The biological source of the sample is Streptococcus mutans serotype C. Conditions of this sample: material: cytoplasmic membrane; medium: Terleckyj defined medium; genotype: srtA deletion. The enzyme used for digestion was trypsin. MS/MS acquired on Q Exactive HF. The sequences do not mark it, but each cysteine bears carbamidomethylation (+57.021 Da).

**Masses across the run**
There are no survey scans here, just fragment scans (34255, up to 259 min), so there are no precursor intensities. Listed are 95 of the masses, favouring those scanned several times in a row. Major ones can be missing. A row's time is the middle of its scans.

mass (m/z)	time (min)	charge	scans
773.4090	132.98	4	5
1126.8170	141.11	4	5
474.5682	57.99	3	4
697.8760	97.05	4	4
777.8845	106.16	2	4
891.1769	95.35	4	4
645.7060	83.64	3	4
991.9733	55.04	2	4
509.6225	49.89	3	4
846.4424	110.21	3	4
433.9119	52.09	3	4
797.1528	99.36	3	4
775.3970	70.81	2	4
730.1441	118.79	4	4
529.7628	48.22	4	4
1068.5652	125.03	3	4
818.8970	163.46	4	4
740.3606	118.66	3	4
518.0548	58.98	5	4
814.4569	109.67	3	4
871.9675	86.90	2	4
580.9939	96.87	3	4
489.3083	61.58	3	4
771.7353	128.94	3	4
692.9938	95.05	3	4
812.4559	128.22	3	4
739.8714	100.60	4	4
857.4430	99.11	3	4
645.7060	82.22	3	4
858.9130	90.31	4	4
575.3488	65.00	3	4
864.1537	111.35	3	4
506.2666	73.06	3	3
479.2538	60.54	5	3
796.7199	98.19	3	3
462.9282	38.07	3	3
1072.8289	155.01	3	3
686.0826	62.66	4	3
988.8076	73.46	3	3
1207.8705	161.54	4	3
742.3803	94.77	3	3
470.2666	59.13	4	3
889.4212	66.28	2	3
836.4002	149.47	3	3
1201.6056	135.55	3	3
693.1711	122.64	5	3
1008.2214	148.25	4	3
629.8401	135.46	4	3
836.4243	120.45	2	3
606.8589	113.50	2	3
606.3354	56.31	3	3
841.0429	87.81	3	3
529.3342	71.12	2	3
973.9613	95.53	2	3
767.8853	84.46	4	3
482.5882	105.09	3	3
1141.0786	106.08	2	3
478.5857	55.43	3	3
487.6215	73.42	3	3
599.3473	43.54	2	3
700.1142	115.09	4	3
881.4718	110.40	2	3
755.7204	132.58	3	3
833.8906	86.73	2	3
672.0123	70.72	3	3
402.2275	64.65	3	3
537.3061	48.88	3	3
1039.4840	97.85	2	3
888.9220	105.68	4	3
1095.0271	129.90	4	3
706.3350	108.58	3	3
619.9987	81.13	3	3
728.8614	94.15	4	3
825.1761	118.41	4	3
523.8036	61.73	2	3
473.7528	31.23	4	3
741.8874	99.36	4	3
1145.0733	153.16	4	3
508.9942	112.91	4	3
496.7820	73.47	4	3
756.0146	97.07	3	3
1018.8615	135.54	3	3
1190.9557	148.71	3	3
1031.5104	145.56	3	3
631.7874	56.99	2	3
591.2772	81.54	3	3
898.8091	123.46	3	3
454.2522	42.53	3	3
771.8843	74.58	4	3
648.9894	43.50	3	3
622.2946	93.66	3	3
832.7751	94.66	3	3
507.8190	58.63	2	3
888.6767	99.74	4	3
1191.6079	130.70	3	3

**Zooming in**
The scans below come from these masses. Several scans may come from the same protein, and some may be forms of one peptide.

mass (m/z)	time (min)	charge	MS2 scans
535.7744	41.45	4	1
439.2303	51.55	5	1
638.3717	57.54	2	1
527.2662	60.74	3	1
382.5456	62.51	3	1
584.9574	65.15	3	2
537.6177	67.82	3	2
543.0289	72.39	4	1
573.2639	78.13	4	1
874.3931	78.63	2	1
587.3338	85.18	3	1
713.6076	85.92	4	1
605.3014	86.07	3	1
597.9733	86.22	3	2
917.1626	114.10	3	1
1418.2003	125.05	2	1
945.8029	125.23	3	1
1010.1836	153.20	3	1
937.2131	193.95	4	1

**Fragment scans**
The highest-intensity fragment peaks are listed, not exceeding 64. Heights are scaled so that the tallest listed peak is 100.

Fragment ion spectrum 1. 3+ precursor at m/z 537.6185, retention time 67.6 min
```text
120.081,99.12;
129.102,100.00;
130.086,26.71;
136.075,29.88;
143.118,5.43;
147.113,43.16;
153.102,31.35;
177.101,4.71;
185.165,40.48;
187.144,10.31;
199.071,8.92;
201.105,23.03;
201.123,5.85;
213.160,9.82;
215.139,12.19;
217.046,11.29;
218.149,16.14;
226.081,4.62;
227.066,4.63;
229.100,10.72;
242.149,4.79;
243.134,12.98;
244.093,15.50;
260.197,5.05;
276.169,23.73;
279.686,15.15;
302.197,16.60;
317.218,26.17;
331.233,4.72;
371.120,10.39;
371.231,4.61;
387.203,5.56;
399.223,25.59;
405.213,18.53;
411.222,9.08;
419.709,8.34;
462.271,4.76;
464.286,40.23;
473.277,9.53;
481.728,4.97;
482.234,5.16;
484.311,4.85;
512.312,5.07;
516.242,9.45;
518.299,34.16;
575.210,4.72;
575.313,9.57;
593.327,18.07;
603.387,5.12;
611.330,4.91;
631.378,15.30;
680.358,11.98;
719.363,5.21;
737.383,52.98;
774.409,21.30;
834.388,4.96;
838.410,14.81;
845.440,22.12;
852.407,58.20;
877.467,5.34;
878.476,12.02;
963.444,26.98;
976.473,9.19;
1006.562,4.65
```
Ion assignments: 147.113 = y1 | 260.197 = y2 | 317.218 = y3 | 464.286 = y4 | 593.327 = y5 | 680.358 = y6 | 737.383 = y7 | 852.407 = y8 | 276.169 = b2 | 405.213 = b3 | 518.299 = b4 | 631.378 = b5 | 129.102 = y1-H2O | 130.086 = y1-NH3 | 575.313 = y5-H2O | 719.363 = y7-H2O | 834.388 = y8-H2O | 963.444 = y9-NH3 | 481.728 = y9-H2O++ | 387.203 = b3-H2O | 603.387 = a5 | 215.139 = int. EL-CO | 242.149 = int. LQ | 243.134 = int. EL | 244.093 = int. QD | 371.231 = int. KEL | 484.311 = int. KELL | 120.081 = immonium F | 482.234 = y9-H2O++ isotope
Hits:
  FKELLQDGSEFGIK	0.99
Source protein: Glucose-1-phosphate thymidylyltransferase (rmlA, P95778)

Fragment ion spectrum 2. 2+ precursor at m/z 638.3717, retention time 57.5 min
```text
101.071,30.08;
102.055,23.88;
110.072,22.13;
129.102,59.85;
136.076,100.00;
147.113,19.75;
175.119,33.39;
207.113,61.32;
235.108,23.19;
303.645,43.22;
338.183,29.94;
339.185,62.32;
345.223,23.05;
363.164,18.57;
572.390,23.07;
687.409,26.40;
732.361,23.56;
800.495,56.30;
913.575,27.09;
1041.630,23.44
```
Ion assignments: 175.119 = y1 | 345.223 = y3 | 572.390 = y5 | 687.409 = y6 | 800.495 = y7 | 913.575 = y8 | 1041.630 = y9 | 235.108 = b2 | 363.164 = b3 | 207.113 = a2 | 101.071 = immonium Q | 136.076 = immonium Y
Hits:
  AYQLLDKVGLR	0.99
Source protein: Amino acid ABC transporter ATP-binding protein (IGS65_005115, A0AAX1K0P0)

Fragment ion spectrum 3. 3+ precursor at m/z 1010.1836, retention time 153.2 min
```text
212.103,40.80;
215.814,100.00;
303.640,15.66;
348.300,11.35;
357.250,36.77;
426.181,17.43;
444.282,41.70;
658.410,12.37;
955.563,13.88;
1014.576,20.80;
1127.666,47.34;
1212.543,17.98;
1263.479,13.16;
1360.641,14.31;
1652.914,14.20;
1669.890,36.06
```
Ion assignments: 357.250 = y3 | 444.282 = y4 | 658.410 = y6 | 1014.576 = y9 | 1127.666 = y10 | 1669.890 = y15 | 1212.543 = b10 | 1652.914 = y15-NH3 | 212.103 = int. PN
Hits:
  MGM(ox)VFQQFNLFPNMTVLENITLSPIK	0.65
  M(ox)GMVFQQFNLFPNMTVLENITLSPIK	0.25
Source protein: Amino acid ABC transporter ATP-binding protein (IGS65_005115, A0AAX1K0P0)

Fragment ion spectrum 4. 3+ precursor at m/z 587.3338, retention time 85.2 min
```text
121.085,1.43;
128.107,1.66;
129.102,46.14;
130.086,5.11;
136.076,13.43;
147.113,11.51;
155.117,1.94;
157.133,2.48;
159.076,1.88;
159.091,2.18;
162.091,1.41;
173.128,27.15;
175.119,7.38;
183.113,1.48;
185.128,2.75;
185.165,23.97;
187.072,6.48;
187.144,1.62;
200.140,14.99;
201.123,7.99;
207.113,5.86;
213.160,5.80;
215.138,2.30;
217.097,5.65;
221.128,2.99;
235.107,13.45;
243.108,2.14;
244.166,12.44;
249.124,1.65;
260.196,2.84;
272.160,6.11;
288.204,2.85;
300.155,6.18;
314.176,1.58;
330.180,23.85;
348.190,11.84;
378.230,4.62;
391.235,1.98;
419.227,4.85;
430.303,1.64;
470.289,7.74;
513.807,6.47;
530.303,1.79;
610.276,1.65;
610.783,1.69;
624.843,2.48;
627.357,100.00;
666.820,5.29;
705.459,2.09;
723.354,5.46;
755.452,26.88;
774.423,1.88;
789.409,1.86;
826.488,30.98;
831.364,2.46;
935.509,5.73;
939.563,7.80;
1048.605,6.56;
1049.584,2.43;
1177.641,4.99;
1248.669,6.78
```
Ion assignments: 147.113 = y1 | 260.196 = y2 | 430.303 = y4 | 705.459 = y6 | 935.509 = y8 | 1048.605 = y9 | 1177.641 = y10 | 1248.669 = y11 | 624.843 = y11++ | 774.423 = y14++ | 213.160 = b2 | 129.102 = y1-H2O | 130.086 = y1-NH3 | 185.165 = a2
Hits:
  LVGEIAEIDDKFAVIK	0.99
Source protein: DUF2969 domain-containing protein (IGS65_002290, A0AAX1K484)

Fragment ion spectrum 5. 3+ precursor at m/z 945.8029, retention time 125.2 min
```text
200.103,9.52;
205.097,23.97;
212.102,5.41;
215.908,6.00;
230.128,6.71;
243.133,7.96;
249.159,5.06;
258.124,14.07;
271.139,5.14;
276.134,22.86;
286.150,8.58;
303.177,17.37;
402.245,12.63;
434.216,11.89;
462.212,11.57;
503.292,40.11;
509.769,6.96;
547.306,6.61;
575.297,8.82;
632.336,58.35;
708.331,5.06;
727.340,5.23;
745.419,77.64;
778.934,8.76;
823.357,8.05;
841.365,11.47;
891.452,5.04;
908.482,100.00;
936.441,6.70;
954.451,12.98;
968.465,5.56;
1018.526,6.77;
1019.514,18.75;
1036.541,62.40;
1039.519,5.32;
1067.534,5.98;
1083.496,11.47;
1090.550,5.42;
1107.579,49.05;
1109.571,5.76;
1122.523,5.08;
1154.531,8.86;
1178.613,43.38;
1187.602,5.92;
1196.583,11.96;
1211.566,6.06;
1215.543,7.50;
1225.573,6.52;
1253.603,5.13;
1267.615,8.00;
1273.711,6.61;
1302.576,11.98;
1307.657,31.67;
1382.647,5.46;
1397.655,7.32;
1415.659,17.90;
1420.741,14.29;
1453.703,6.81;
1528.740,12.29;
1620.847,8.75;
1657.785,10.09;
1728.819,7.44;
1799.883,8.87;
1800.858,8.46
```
Ion assignments: 303.177 = y2 | 402.245 = y3 | 503.292 = y4 | 632.336 = y5 | 745.419 = y6 | 908.482 = y7 | 1036.541 = y8 | 1107.579 = y9 | 1178.613 = y10 | 1307.657 = y11 | 1420.741 = y12 | 1620.847 = y14 | 1187.602 = y21++ | 205.097 = b2 | 276.134 = b3 | 462.212 = b4 | 575.297 = b5 | 1215.543 = b11 | 1302.576 = b12 | 1415.659 = b13 | 708.331 = b13++ | 1528.740 = b14 | 1657.785 = b15 | 1728.819 = b16 | 286.150 = y2-NH3 | 891.452 = y7-NH3 | 1018.526 = y8-H2O | 1019.514 = y8-NH3 | 509.769 = y8-H2O++ | 1090.550 = y9-NH3 | 258.124 = b3-H2O | 1397.655 = b13-H2O | 434.216 = a4 | 547.306 = a5 | 200.103 = int. AQ | 243.133 = int. LE | 271.139 = int. AAQ
Hits:
  GFAWLDTGTHESLLEAAQYIETVQR	0.99
Source protein: Glucose-1-phosphate thymidylyltransferase (rmlA, P95778)

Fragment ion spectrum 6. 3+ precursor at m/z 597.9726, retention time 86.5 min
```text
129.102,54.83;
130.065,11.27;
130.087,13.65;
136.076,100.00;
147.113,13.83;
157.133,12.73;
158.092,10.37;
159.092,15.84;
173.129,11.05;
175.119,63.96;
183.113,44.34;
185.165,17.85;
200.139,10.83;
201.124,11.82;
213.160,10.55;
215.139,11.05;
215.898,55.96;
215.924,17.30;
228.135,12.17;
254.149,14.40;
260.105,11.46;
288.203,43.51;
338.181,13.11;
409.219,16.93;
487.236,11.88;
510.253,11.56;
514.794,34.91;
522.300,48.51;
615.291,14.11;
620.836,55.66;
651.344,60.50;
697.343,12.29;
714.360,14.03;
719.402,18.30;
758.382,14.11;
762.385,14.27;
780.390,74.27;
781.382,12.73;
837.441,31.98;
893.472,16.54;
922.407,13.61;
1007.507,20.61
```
Ion assignments: 175.119 = y1 | 338.181 = y2 | 409.219 = y3 | 522.300 = y4 | 651.344 = y5 | 780.390 = y6 | 893.472 = y7 | 1007.507 = y8 | 260.105 = b2 | 487.236 = b4 | 615.291 = b5 | 714.360 = b6 | 158.092 = y1-NH3 | 762.385 = y6-H2O | 200.139 = int. NL-CO | 228.135 = int. NL | 136.076 = immonium Y
Hits:
  MQNLQVANLEEIAYR	0.99
Source protein: Glucose-1-phosphate thymidylyltransferase (rmlA, P95778)

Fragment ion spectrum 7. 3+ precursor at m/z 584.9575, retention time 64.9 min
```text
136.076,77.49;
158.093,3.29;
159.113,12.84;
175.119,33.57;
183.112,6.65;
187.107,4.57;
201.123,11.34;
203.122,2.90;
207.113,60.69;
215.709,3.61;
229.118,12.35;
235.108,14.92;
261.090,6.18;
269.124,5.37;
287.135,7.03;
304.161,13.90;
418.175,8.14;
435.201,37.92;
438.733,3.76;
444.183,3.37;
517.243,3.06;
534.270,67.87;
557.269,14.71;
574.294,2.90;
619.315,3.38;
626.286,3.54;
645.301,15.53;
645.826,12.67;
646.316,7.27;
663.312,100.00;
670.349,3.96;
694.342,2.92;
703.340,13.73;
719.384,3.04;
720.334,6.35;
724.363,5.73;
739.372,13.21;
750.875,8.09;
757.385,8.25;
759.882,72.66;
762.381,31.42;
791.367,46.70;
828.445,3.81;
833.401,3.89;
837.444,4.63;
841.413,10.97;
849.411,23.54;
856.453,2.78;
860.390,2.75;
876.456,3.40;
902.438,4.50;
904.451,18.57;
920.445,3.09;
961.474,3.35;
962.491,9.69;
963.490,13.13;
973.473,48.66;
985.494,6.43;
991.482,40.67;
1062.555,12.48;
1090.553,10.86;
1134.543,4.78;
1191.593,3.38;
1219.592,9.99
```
Ion assignments: 175.119 = y1 | 304.161 = y2 | 435.201 = y3 | 534.270 = y4 | 663.312 = y5 | 762.381 = y6 | 849.411 = y7 | 962.491 = y8 | 1134.543 = y10 | 645.826 = y11++ | 703.340 = y12++ | 759.882 = y13++ | 841.413 = y14++ | 235.108 = b2 | 619.315 = b5 | 791.367 = b7 | 904.451 = b8 | 991.482 = b9 | 1090.553 = b10 | 1219.592 = b11 | 158.093 = y1-NH3 | 287.135 = y2-NH3 | 418.175 = y3-NH3 | 517.243 = y4-NH3 | 645.301 = y5-H2O | 750.875 = y13-H2O++ | 973.473 = b9-H2O | 207.113 = a2 | 876.456 = a8 | 963.490 = a9 | 1062.555 = a10 | 1191.593 = a11 | 159.113 = int. SV-CO | 183.112 = int. LS-H2O | 187.107 = int. SV | 201.123 = int. LS | 229.118 = int. LD | 261.090 = int. ME | 444.183 = int. DRGD | 136.076 = immonium Y
Hits:
  AYLDRGDLSVEVMER	0.99
Source protein: Glucose-1-phosphate thymidylyltransferase (rmlA, P95778)

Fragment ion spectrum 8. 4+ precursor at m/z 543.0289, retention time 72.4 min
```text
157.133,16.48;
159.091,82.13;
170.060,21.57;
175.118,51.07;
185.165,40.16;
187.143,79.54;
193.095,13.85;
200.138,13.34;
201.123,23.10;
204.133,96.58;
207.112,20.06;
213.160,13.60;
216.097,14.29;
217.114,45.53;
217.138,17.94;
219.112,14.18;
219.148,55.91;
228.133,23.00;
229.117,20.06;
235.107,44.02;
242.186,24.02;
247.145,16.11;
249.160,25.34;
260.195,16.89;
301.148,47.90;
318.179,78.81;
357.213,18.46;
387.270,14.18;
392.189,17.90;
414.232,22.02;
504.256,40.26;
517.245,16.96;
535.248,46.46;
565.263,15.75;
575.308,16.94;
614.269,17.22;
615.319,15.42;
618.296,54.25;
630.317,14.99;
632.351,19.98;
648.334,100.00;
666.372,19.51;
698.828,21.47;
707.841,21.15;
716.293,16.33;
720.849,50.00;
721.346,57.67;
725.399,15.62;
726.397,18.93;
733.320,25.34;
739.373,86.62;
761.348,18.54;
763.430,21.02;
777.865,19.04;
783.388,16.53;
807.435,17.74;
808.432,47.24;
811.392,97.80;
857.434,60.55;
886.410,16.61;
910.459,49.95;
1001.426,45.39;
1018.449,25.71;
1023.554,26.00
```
Ion assignments: 204.133 = y2 | 318.179 = y3 | 504.256 = y4 | 618.296 = y5 | 733.320 = y6 | 1018.449 = y9 | 630.317 = y11++ | 535.248 = b5 | 648.334 = b6 | 811.392 = b7 | 910.459 = b8 | 1023.554 = b9 | 301.148 = y3-NH3 | 716.293 = y6-NH3 | 886.410 = y8-NH3 | 1001.426 = y9-NH3 | 565.263 = y10-NH3++ | 517.245 = b5-H2O | 185.165 = int. VL-CO | 201.123 = int. DL-CO | 213.160 = int. VL | 229.117 = int. DL | 242.186 = int. LK | 357.213 = int. KDL | 414.232 = int. LKN(deam)G | 159.091 = immonium W
Hits:
  AGYKDLYVLKN(deam)GLDNWNGK	0.90
Source protein: Rhodanese-like domain-containing protein (IGS65_005215, A0AAX1JZH3)

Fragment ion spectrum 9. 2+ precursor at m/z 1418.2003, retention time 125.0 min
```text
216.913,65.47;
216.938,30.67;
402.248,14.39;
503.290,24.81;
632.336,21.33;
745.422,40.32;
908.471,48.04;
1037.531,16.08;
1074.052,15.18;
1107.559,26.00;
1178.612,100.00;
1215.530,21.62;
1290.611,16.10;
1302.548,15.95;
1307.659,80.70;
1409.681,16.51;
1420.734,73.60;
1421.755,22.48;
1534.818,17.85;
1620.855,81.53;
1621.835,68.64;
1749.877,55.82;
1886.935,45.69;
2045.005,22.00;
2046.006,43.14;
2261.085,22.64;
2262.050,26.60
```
Same neutral mass as scan 5, at another charge and at about the same time. Recurring here: that scan's y5, y6, y7, y9, y10, y11, y12 and y14.
Ion assignments: 402.248 = y3 | 503.290 = y4 | 632.336 = y5 | 745.422 = y6 | 908.471 = y7 | 1107.559 = y9 | 1178.612 = y10 | 1307.659 = y11 | 1420.734 = y12 | 1620.855 = y14 | 1749.877 = y15 | 1886.935 = y16 | 2045.005 = y18 | 2261.085 = y20 | 1215.530 = b11 | 1302.548 = b12 | 1290.611 = y11-NH3 | 1409.681 = p-NH3++ | 2046.006 = y18 isotope
Hits:
  GFAWLDTGTHESLLEAAQYIETVQR	0.99
Source protein: Glucose-1-phosphate thymidylyltransferase (rmlA, P95778)

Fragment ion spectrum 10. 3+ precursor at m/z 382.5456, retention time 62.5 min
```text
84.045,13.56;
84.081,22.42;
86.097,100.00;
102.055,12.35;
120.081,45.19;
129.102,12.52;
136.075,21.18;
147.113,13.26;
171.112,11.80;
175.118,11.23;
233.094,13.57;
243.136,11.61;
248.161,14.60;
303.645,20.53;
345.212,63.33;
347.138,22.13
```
Ion assignments: 147.113 = y1 | 248.161 = y2 | 345.212 = y3 | 233.094 = b2 | 347.138 = b3 | 129.102 = y1-H2O | 84.045 = immonium E-H2O | 84.081 = immonium K-NH3 | 86.097 = immonium L/I | 102.055 = immonium E
Hits:
  TMNLLEVPTK	0.99
Source protein: Amino acid ABC transporter ATP-binding protein (IGS65_005115, A0AAX1K0P0)

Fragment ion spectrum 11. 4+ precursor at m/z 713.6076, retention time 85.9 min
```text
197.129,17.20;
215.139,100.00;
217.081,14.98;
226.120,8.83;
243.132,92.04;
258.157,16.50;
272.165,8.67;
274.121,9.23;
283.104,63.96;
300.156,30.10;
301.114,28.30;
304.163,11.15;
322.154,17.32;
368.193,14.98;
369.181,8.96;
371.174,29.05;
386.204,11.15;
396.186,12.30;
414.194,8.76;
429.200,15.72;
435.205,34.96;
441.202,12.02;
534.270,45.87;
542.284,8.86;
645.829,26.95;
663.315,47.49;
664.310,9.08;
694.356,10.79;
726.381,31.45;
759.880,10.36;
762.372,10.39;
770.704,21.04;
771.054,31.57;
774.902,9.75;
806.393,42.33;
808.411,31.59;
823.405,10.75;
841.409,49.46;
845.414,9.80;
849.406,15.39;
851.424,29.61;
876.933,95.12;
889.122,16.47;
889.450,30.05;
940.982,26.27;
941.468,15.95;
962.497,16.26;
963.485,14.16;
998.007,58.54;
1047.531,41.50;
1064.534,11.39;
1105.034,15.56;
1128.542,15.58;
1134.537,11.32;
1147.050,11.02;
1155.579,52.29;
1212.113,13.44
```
Relative to scan 7, the neutral mass is about 1098.55 Da heavier. The peaks in common include that scan's y5, y6, y7, y8, y10, y11++, y13++ and y14++.
Ion assignments: 304.163 = y2 | 435.205 = y3 | 534.270 = y4 | 663.315 = y5 | 762.372 = y6 | 849.406 = y7 | 962.497 = y8 | 1134.537 = y10 | 645.829 = y11++ | 759.880 = y13++ | 841.409 = y14++ | 876.933 = y15++ | 940.982 = y16++ | 998.007 = y17++ | 1047.531 = y18++ | 1105.034 = y19++ | 1155.579 = y20++ | 770.704 = y20+++ | 1212.113 = y21++ | 808.411 = y21+++ | 851.424 = y22+++ | 889.122 = y23+++ | 300.156 = b3 | 429.200 = b4 | 542.284 = b5 | 1147.050 = y20-NH3++ | 272.165 = a3 | 197.129 = int. IT-H2O | 215.139 = int. IT | 217.081 = int. TD | 243.132 = int. EL | 889.450 = y23+++ isotope
Hits:
  GELEITDVNKAYLDRGDLSVEVMER	0.99
Source protein: Glucose-1-phosphate thymidylyltransferase (rmlA, P95778)

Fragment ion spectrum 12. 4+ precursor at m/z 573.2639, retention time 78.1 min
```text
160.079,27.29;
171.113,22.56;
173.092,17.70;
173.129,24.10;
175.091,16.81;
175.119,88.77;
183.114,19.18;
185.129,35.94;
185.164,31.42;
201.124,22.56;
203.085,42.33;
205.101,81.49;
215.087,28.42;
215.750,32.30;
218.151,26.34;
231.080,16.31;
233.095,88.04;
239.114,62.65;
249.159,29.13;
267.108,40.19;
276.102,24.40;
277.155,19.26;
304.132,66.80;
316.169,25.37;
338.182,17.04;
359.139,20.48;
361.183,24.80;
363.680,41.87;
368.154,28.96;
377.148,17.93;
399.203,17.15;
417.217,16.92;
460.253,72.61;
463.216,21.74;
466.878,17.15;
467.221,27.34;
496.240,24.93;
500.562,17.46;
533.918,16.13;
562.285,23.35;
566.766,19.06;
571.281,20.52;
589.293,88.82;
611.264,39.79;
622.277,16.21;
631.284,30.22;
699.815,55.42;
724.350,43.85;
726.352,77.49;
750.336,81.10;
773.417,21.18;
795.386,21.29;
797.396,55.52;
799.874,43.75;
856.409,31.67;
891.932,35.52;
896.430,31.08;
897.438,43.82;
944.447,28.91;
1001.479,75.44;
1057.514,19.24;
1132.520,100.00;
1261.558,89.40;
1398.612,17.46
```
Ion assignments: 175.119 = y1 | 361.183 = y3 | 460.253 = y4 | 589.293 = y5 | 726.352 = y6 | 363.680 = y6++ | 797.396 = y7 | 399.203 = y7++ | 944.447 = y8 | 1001.479 = y9 | 1132.520 = y10 | 566.766 = y10++ | 1261.558 = y11 | 631.284 = y11++ | 1398.612 = y12 | 699.815 = y12++ | 466.878 = y12+++ | 750.336 = y13++ | 500.562 = y13+++ | 799.874 = y14++ | 856.409 = y15++ | 571.281 = y15+++ | 891.932 = y16++ | 276.102 = b3 | 377.148 = b4 | 622.277 = y11-H2O++ | 359.139 = b4-H2O | 171.113 = int. VA | 173.129 = int. VT-CO | 175.091 = int. MA-CO | 183.114 = int. VT-H2O | 185.129 = int. AI | 201.124 = int. VT | 203.085 = int. MA | 205.101 = int. MT-CO | 215.087 = int. MT-H2O | 233.095 = int. MT | 239.114 = int. TH | 267.108 = int. HE | 304.132 = int. TMA | 316.169 = int. MAI | 338.182 = int. VTH | 368.154 = int. THE | 417.217 = int. TMAI | 467.221 = int. VTHE
Hits:
  SGMTMAIVTHEMGFAHEVADR	0.99
Source protein: Amino acid ABC transporter ATP-binding protein (IGS65_005115, A0AAX1K0P0)

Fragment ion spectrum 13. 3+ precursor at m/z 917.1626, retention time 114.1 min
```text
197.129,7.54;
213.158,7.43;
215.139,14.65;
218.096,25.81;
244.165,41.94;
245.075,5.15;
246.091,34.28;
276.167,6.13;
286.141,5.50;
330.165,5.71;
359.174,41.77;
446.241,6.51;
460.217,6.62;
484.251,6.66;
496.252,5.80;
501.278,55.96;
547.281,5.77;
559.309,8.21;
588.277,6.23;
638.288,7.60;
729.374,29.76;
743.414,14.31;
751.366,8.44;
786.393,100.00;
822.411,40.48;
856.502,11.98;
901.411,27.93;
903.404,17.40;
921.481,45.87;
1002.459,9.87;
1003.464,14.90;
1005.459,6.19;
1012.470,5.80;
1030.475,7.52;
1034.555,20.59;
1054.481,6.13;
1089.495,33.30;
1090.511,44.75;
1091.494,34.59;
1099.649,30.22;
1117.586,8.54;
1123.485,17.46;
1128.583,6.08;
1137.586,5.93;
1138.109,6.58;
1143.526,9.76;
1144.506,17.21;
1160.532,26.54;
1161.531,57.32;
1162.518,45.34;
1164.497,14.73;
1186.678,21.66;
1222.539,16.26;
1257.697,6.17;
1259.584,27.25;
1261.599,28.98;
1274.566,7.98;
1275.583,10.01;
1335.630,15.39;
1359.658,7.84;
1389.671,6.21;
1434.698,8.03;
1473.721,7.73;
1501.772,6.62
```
Ion assignments: 244.165 = y2 | 1099.649 = y10 | 1186.678 = y11 | 1257.697 = y12 | 1501.772 = y14 | 638.288 = b6 | 751.366 = b7 | 822.411 = b8 | 921.481 = b9 | 1034.555 = b10 | 1117.586 = b11-H2O | 559.309 = b11-H2O++ | 330.165 = int. TLD | 446.241 = int. VQFA
Hits:
  LSNHDALAVLTLDEASPVTVQFAIPK	0.90
Source protein: Heat-inducible transcription repressor HrcA (hrcA, O06940)
Probably mixed in: NMITGAAQMDGAILVVASTDGPMPQTR, charge 3, m/z 915.78; its peaks: 246.091 = b2 | 276.167 = y2 | 359.174 = b3 | 460.217 = b4 | 501.278 = y4 | 588.277 = b6 | 729.374 = y6 | 786.393 = y7 | 901.411 = y8 | 1002.459 = y9 | 1089.495 = y10 | 1160.532 = y11

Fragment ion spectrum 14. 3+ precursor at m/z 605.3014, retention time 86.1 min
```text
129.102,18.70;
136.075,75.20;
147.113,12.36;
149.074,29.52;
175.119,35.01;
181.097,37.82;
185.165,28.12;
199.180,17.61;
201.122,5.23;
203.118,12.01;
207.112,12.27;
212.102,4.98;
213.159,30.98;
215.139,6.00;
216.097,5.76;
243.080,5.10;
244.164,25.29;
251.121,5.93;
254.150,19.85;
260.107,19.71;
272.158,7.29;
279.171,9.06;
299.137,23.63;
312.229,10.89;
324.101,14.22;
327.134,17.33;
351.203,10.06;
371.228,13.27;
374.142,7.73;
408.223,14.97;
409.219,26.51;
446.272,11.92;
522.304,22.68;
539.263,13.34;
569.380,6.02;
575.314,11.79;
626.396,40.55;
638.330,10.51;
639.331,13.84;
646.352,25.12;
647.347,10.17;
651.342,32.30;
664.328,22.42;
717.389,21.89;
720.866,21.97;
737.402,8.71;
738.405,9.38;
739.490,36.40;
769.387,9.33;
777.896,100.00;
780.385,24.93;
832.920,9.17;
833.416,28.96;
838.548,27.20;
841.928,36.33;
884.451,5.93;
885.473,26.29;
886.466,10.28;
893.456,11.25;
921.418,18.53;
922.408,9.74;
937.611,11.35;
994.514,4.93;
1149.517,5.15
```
Ion assignments: nothing assigned
Hits: no reliable match

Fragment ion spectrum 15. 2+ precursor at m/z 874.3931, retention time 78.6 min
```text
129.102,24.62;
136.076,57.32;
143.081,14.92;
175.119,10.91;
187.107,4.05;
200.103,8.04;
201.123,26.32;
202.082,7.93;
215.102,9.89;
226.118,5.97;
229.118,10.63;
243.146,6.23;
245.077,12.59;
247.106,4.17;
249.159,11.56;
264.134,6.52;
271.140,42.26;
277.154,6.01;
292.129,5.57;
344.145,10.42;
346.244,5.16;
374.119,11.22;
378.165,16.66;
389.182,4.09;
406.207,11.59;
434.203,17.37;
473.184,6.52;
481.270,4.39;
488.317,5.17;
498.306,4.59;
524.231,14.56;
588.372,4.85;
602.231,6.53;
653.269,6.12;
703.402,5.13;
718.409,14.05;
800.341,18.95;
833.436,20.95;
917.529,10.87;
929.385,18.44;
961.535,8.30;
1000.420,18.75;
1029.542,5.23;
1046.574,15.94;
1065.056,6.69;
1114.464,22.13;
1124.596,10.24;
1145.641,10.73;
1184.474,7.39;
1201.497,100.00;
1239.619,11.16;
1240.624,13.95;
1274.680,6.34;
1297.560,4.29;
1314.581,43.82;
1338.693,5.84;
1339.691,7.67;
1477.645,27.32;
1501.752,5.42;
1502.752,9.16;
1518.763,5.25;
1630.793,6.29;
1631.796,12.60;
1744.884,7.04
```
Ion assignments: 175.119 = y1 | 524.231 = y4 | 653.269 = y5 | 800.341 = y6 | 929.385 = y7 | 1000.420 = y8 | 1114.464 = y9 | 1201.497 = y10 | 1314.581 = y11 | 1477.645 = y12 | 143.081 = b2 | 271.140 = b3 | 434.203 = b4 | 1184.474 = y10-NH3 | 1297.560 = y11-NH3 | 243.146 = a3 | 406.207 = a4 | 200.103 = int. AQ | 201.123 = int. IS | 202.082 = int. SN | 249.159 = int. YI-CO | 264.134 = int. QY-CO | 277.154 = int. YI | 292.129 = int. QY | 136.076 = immonium Y
Hits:
  AAQYISNAEFESMMR	0.99
Source protein: Rhodanese-like domain-containing protein (IGS65_005215, A0AAX1JZH3)
Probably mixed in: VDYIAANKIEYVDYKDTELLSR, charge 3, m/z 873.45; its peaks: 215.102 = b2 | 378.165 = b3 | 488.317 = y4 | 718.409 = y6 | 833.436 = y7 | 961.535 = y8 | 1124.596 = y9 | 1239.619 = y10 | 1338.693 = y11 | 1501.752 = y12 | 1630.793 = y13

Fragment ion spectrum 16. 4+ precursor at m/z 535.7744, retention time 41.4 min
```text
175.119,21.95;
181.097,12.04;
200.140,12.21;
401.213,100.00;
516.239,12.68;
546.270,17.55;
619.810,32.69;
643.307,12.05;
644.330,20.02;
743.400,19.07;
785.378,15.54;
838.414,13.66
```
Ion assignments: 175.119 = y1 | 401.213 = y3 | 516.239 = y4 | 644.330 = y5 | 743.400 = y6 | 546.270 = y9++ | 619.810 = y10++ | 785.378 = b9-H2O
Hits:
  AASKESGATVFGYQVKDPER	0.90
Source protein: Glucose-1-phosphate thymidylyltransferase (rmlA, P95778)

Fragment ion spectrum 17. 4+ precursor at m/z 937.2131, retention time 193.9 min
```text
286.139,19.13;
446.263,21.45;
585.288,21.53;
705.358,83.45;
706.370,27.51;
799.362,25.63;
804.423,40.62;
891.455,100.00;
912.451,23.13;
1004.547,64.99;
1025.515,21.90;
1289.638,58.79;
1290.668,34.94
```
Ion assignments: 446.263 = y4 | 705.358 = y6 | 804.423 = y7 | 891.455 = y8 | 1004.547 = y9 | 799.362 = b8 | 912.451 = b9 | 1025.515 = b10 | 286.139 = int. PTS | 585.288 = int. PTSALD
Hits:
  GLAMDPDVLLFDEPTSALDPEMVGEVLSVMQDLAK	0.60
  other	0.40
Source protein: Amino acid ABC transporter ATP-binding protein (IGS65_005115, A0AAX1K0P0), if the peptide is right

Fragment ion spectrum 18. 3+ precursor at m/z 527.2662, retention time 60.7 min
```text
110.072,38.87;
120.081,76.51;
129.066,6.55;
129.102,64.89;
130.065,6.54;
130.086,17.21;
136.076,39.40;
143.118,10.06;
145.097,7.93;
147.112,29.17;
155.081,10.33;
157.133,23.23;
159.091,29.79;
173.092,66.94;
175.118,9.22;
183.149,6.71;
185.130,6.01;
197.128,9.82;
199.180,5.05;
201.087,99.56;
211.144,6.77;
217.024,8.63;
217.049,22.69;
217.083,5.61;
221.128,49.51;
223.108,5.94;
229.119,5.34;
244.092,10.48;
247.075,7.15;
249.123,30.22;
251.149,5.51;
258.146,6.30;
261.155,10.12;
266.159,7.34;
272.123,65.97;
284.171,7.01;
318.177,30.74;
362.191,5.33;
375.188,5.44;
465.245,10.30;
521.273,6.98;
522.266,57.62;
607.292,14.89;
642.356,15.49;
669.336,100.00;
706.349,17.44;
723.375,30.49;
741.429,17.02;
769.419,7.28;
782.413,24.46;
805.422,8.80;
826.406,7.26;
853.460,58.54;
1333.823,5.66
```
Ion assignments: 147.112 = y1 | 284.171 = y2 | 723.375 = y6 | 362.191 = y6++ | 247.075 = b2 | 129.102 = y1-H2O | 130.086 = y1-NH3 | 266.159 = y2-H2O | 706.349 = y6-NH3 | 110.072 = immonium H
Hits:
  MDSPLAELPDQVHK	0.90
Source protein: LHH domain-containing protein (SMU_684, Q8DV32)

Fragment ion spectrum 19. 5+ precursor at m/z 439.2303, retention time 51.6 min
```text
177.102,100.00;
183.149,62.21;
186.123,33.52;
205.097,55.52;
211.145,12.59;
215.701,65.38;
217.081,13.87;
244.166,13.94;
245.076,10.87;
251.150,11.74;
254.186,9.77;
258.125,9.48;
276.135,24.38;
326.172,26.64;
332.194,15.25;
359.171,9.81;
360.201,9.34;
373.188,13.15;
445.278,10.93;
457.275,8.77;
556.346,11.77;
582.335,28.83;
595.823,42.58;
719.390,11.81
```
Ion assignments: 332.194 = y3 | 445.278 = y4 | 582.335 = y5 | 719.390 = y6 | 360.201 = y6++ | 595.823 = y10++ | 205.097 = b2 | 276.135 = b3 | 373.188 = b4 | 258.125 = b3-H2O | 177.102 = a2 | 183.149 = int. PI-CO | 186.123 = int. GK | 211.145 = int. PI | 217.081 = int. ES | 245.076 = int. DE | 251.150 = int. LH | 326.172 = int. PID | 359.171 = int. PFN
Hits:
  GFAPIDESGKPFNLHHIGQK	0.90
Source protein: LHH domain-containing protein (SMU_684, Q8DV32)

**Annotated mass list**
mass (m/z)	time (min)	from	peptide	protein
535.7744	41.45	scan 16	AASKESGATVFGYQVKDPER	rmlA
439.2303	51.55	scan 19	GFAPIDESGKPFNLHHIGQK	LHH domain-containing protein (Q8DV32)
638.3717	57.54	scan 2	AYQLLDKVGLR	Amino acid ABC transporter ATP-binding protein (A0AAX1K0P0)
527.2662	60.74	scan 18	MDSPLAELPDQVHK	LHH domain-containing protein (Q8DV32)
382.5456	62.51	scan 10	TMNLLEVPTK	Amino acid ABC transporter ATP-binding protein (A0AAX1K0P0)
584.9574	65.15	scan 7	AYLDRGDLSVEVMER	rmlA
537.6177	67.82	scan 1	FKELLQDGSEFGIK	rmlA
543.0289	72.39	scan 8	AGYKDLYVLKN(deam)GLDNWNGK	Rhodanese-like domain-containing protein (A0AAX1JZH3)
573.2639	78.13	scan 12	SGMTMAIVTHEMGFAHEVADR	Amino acid ABC transporter ATP-binding protein (A0AAX1K0P0)
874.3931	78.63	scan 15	AAQYISNAEFESMMR	Rhodanese-like domain-containing protein (A0AAX1JZH3)
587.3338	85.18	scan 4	LVGEIAEIDDKFAVIK	DUF2969 domain-containing protein (A0AAX1K484)
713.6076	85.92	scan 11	GELEITDVNKAYLDRGDLSVEVMER	rmlA
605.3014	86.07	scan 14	not assigned	-
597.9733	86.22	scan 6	MQNLQVANLEEIAYR	rmlA
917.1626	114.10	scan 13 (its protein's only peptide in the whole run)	LSNHDALAVLTLDEASPVTVQFAIPK	hrcA (rests on one peptide)
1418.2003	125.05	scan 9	GFAWLDTGTHESLLEAAQYIETVQR	rmlA
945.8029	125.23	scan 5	GFAWLDTGTHESLLEAAQYIETVQR	rmlA
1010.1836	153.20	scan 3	MGM(ox)VFQQFNLFPNMTVLENITLSPIK (site uncertain)	Amino acid ABC transporter ATP-binding protein (A0AAX1K0P0)
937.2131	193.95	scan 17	GLAMDPDVLLFDEPTSALDPEMVGEVLSVMQDLAK (uncertain)	Amino acid ABC transporter ATP-binding protein (A0AAX1K0P0), if the peptide is right

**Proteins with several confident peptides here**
- Scans 1, 5, 6, 7, 9, 11 and 16: 6 peptides of Glucose-1-phosphate thymidylyltransferase (rmlA, P95778). These scans cover residues 61-74, 123-142 and 193-257 of its 289 residues.
- Scans 2, 3, 10 and 12: 4 peptides of Amino acid ABC transporter ATP-binding protein (IGS65_005115, A0AAX1K0P0). These scans cover residues 50-59, 83-108, 121-131 and 189-209 of its 244 residues. Scan 17 may belong here too.
- Scans 8 and 15: 2 peptides of Rhodanese-like domain-containing protein (IGS65_005215, A0AAX1JZH3). These scans cover residues 29-43 and 106-124 of its 129 residues.
- Scans 18 and 19: 2 peptides of LHH domain-containing protein (SMU_684, Q8DV32). These scans cover residues 155-188 of its 229 residues.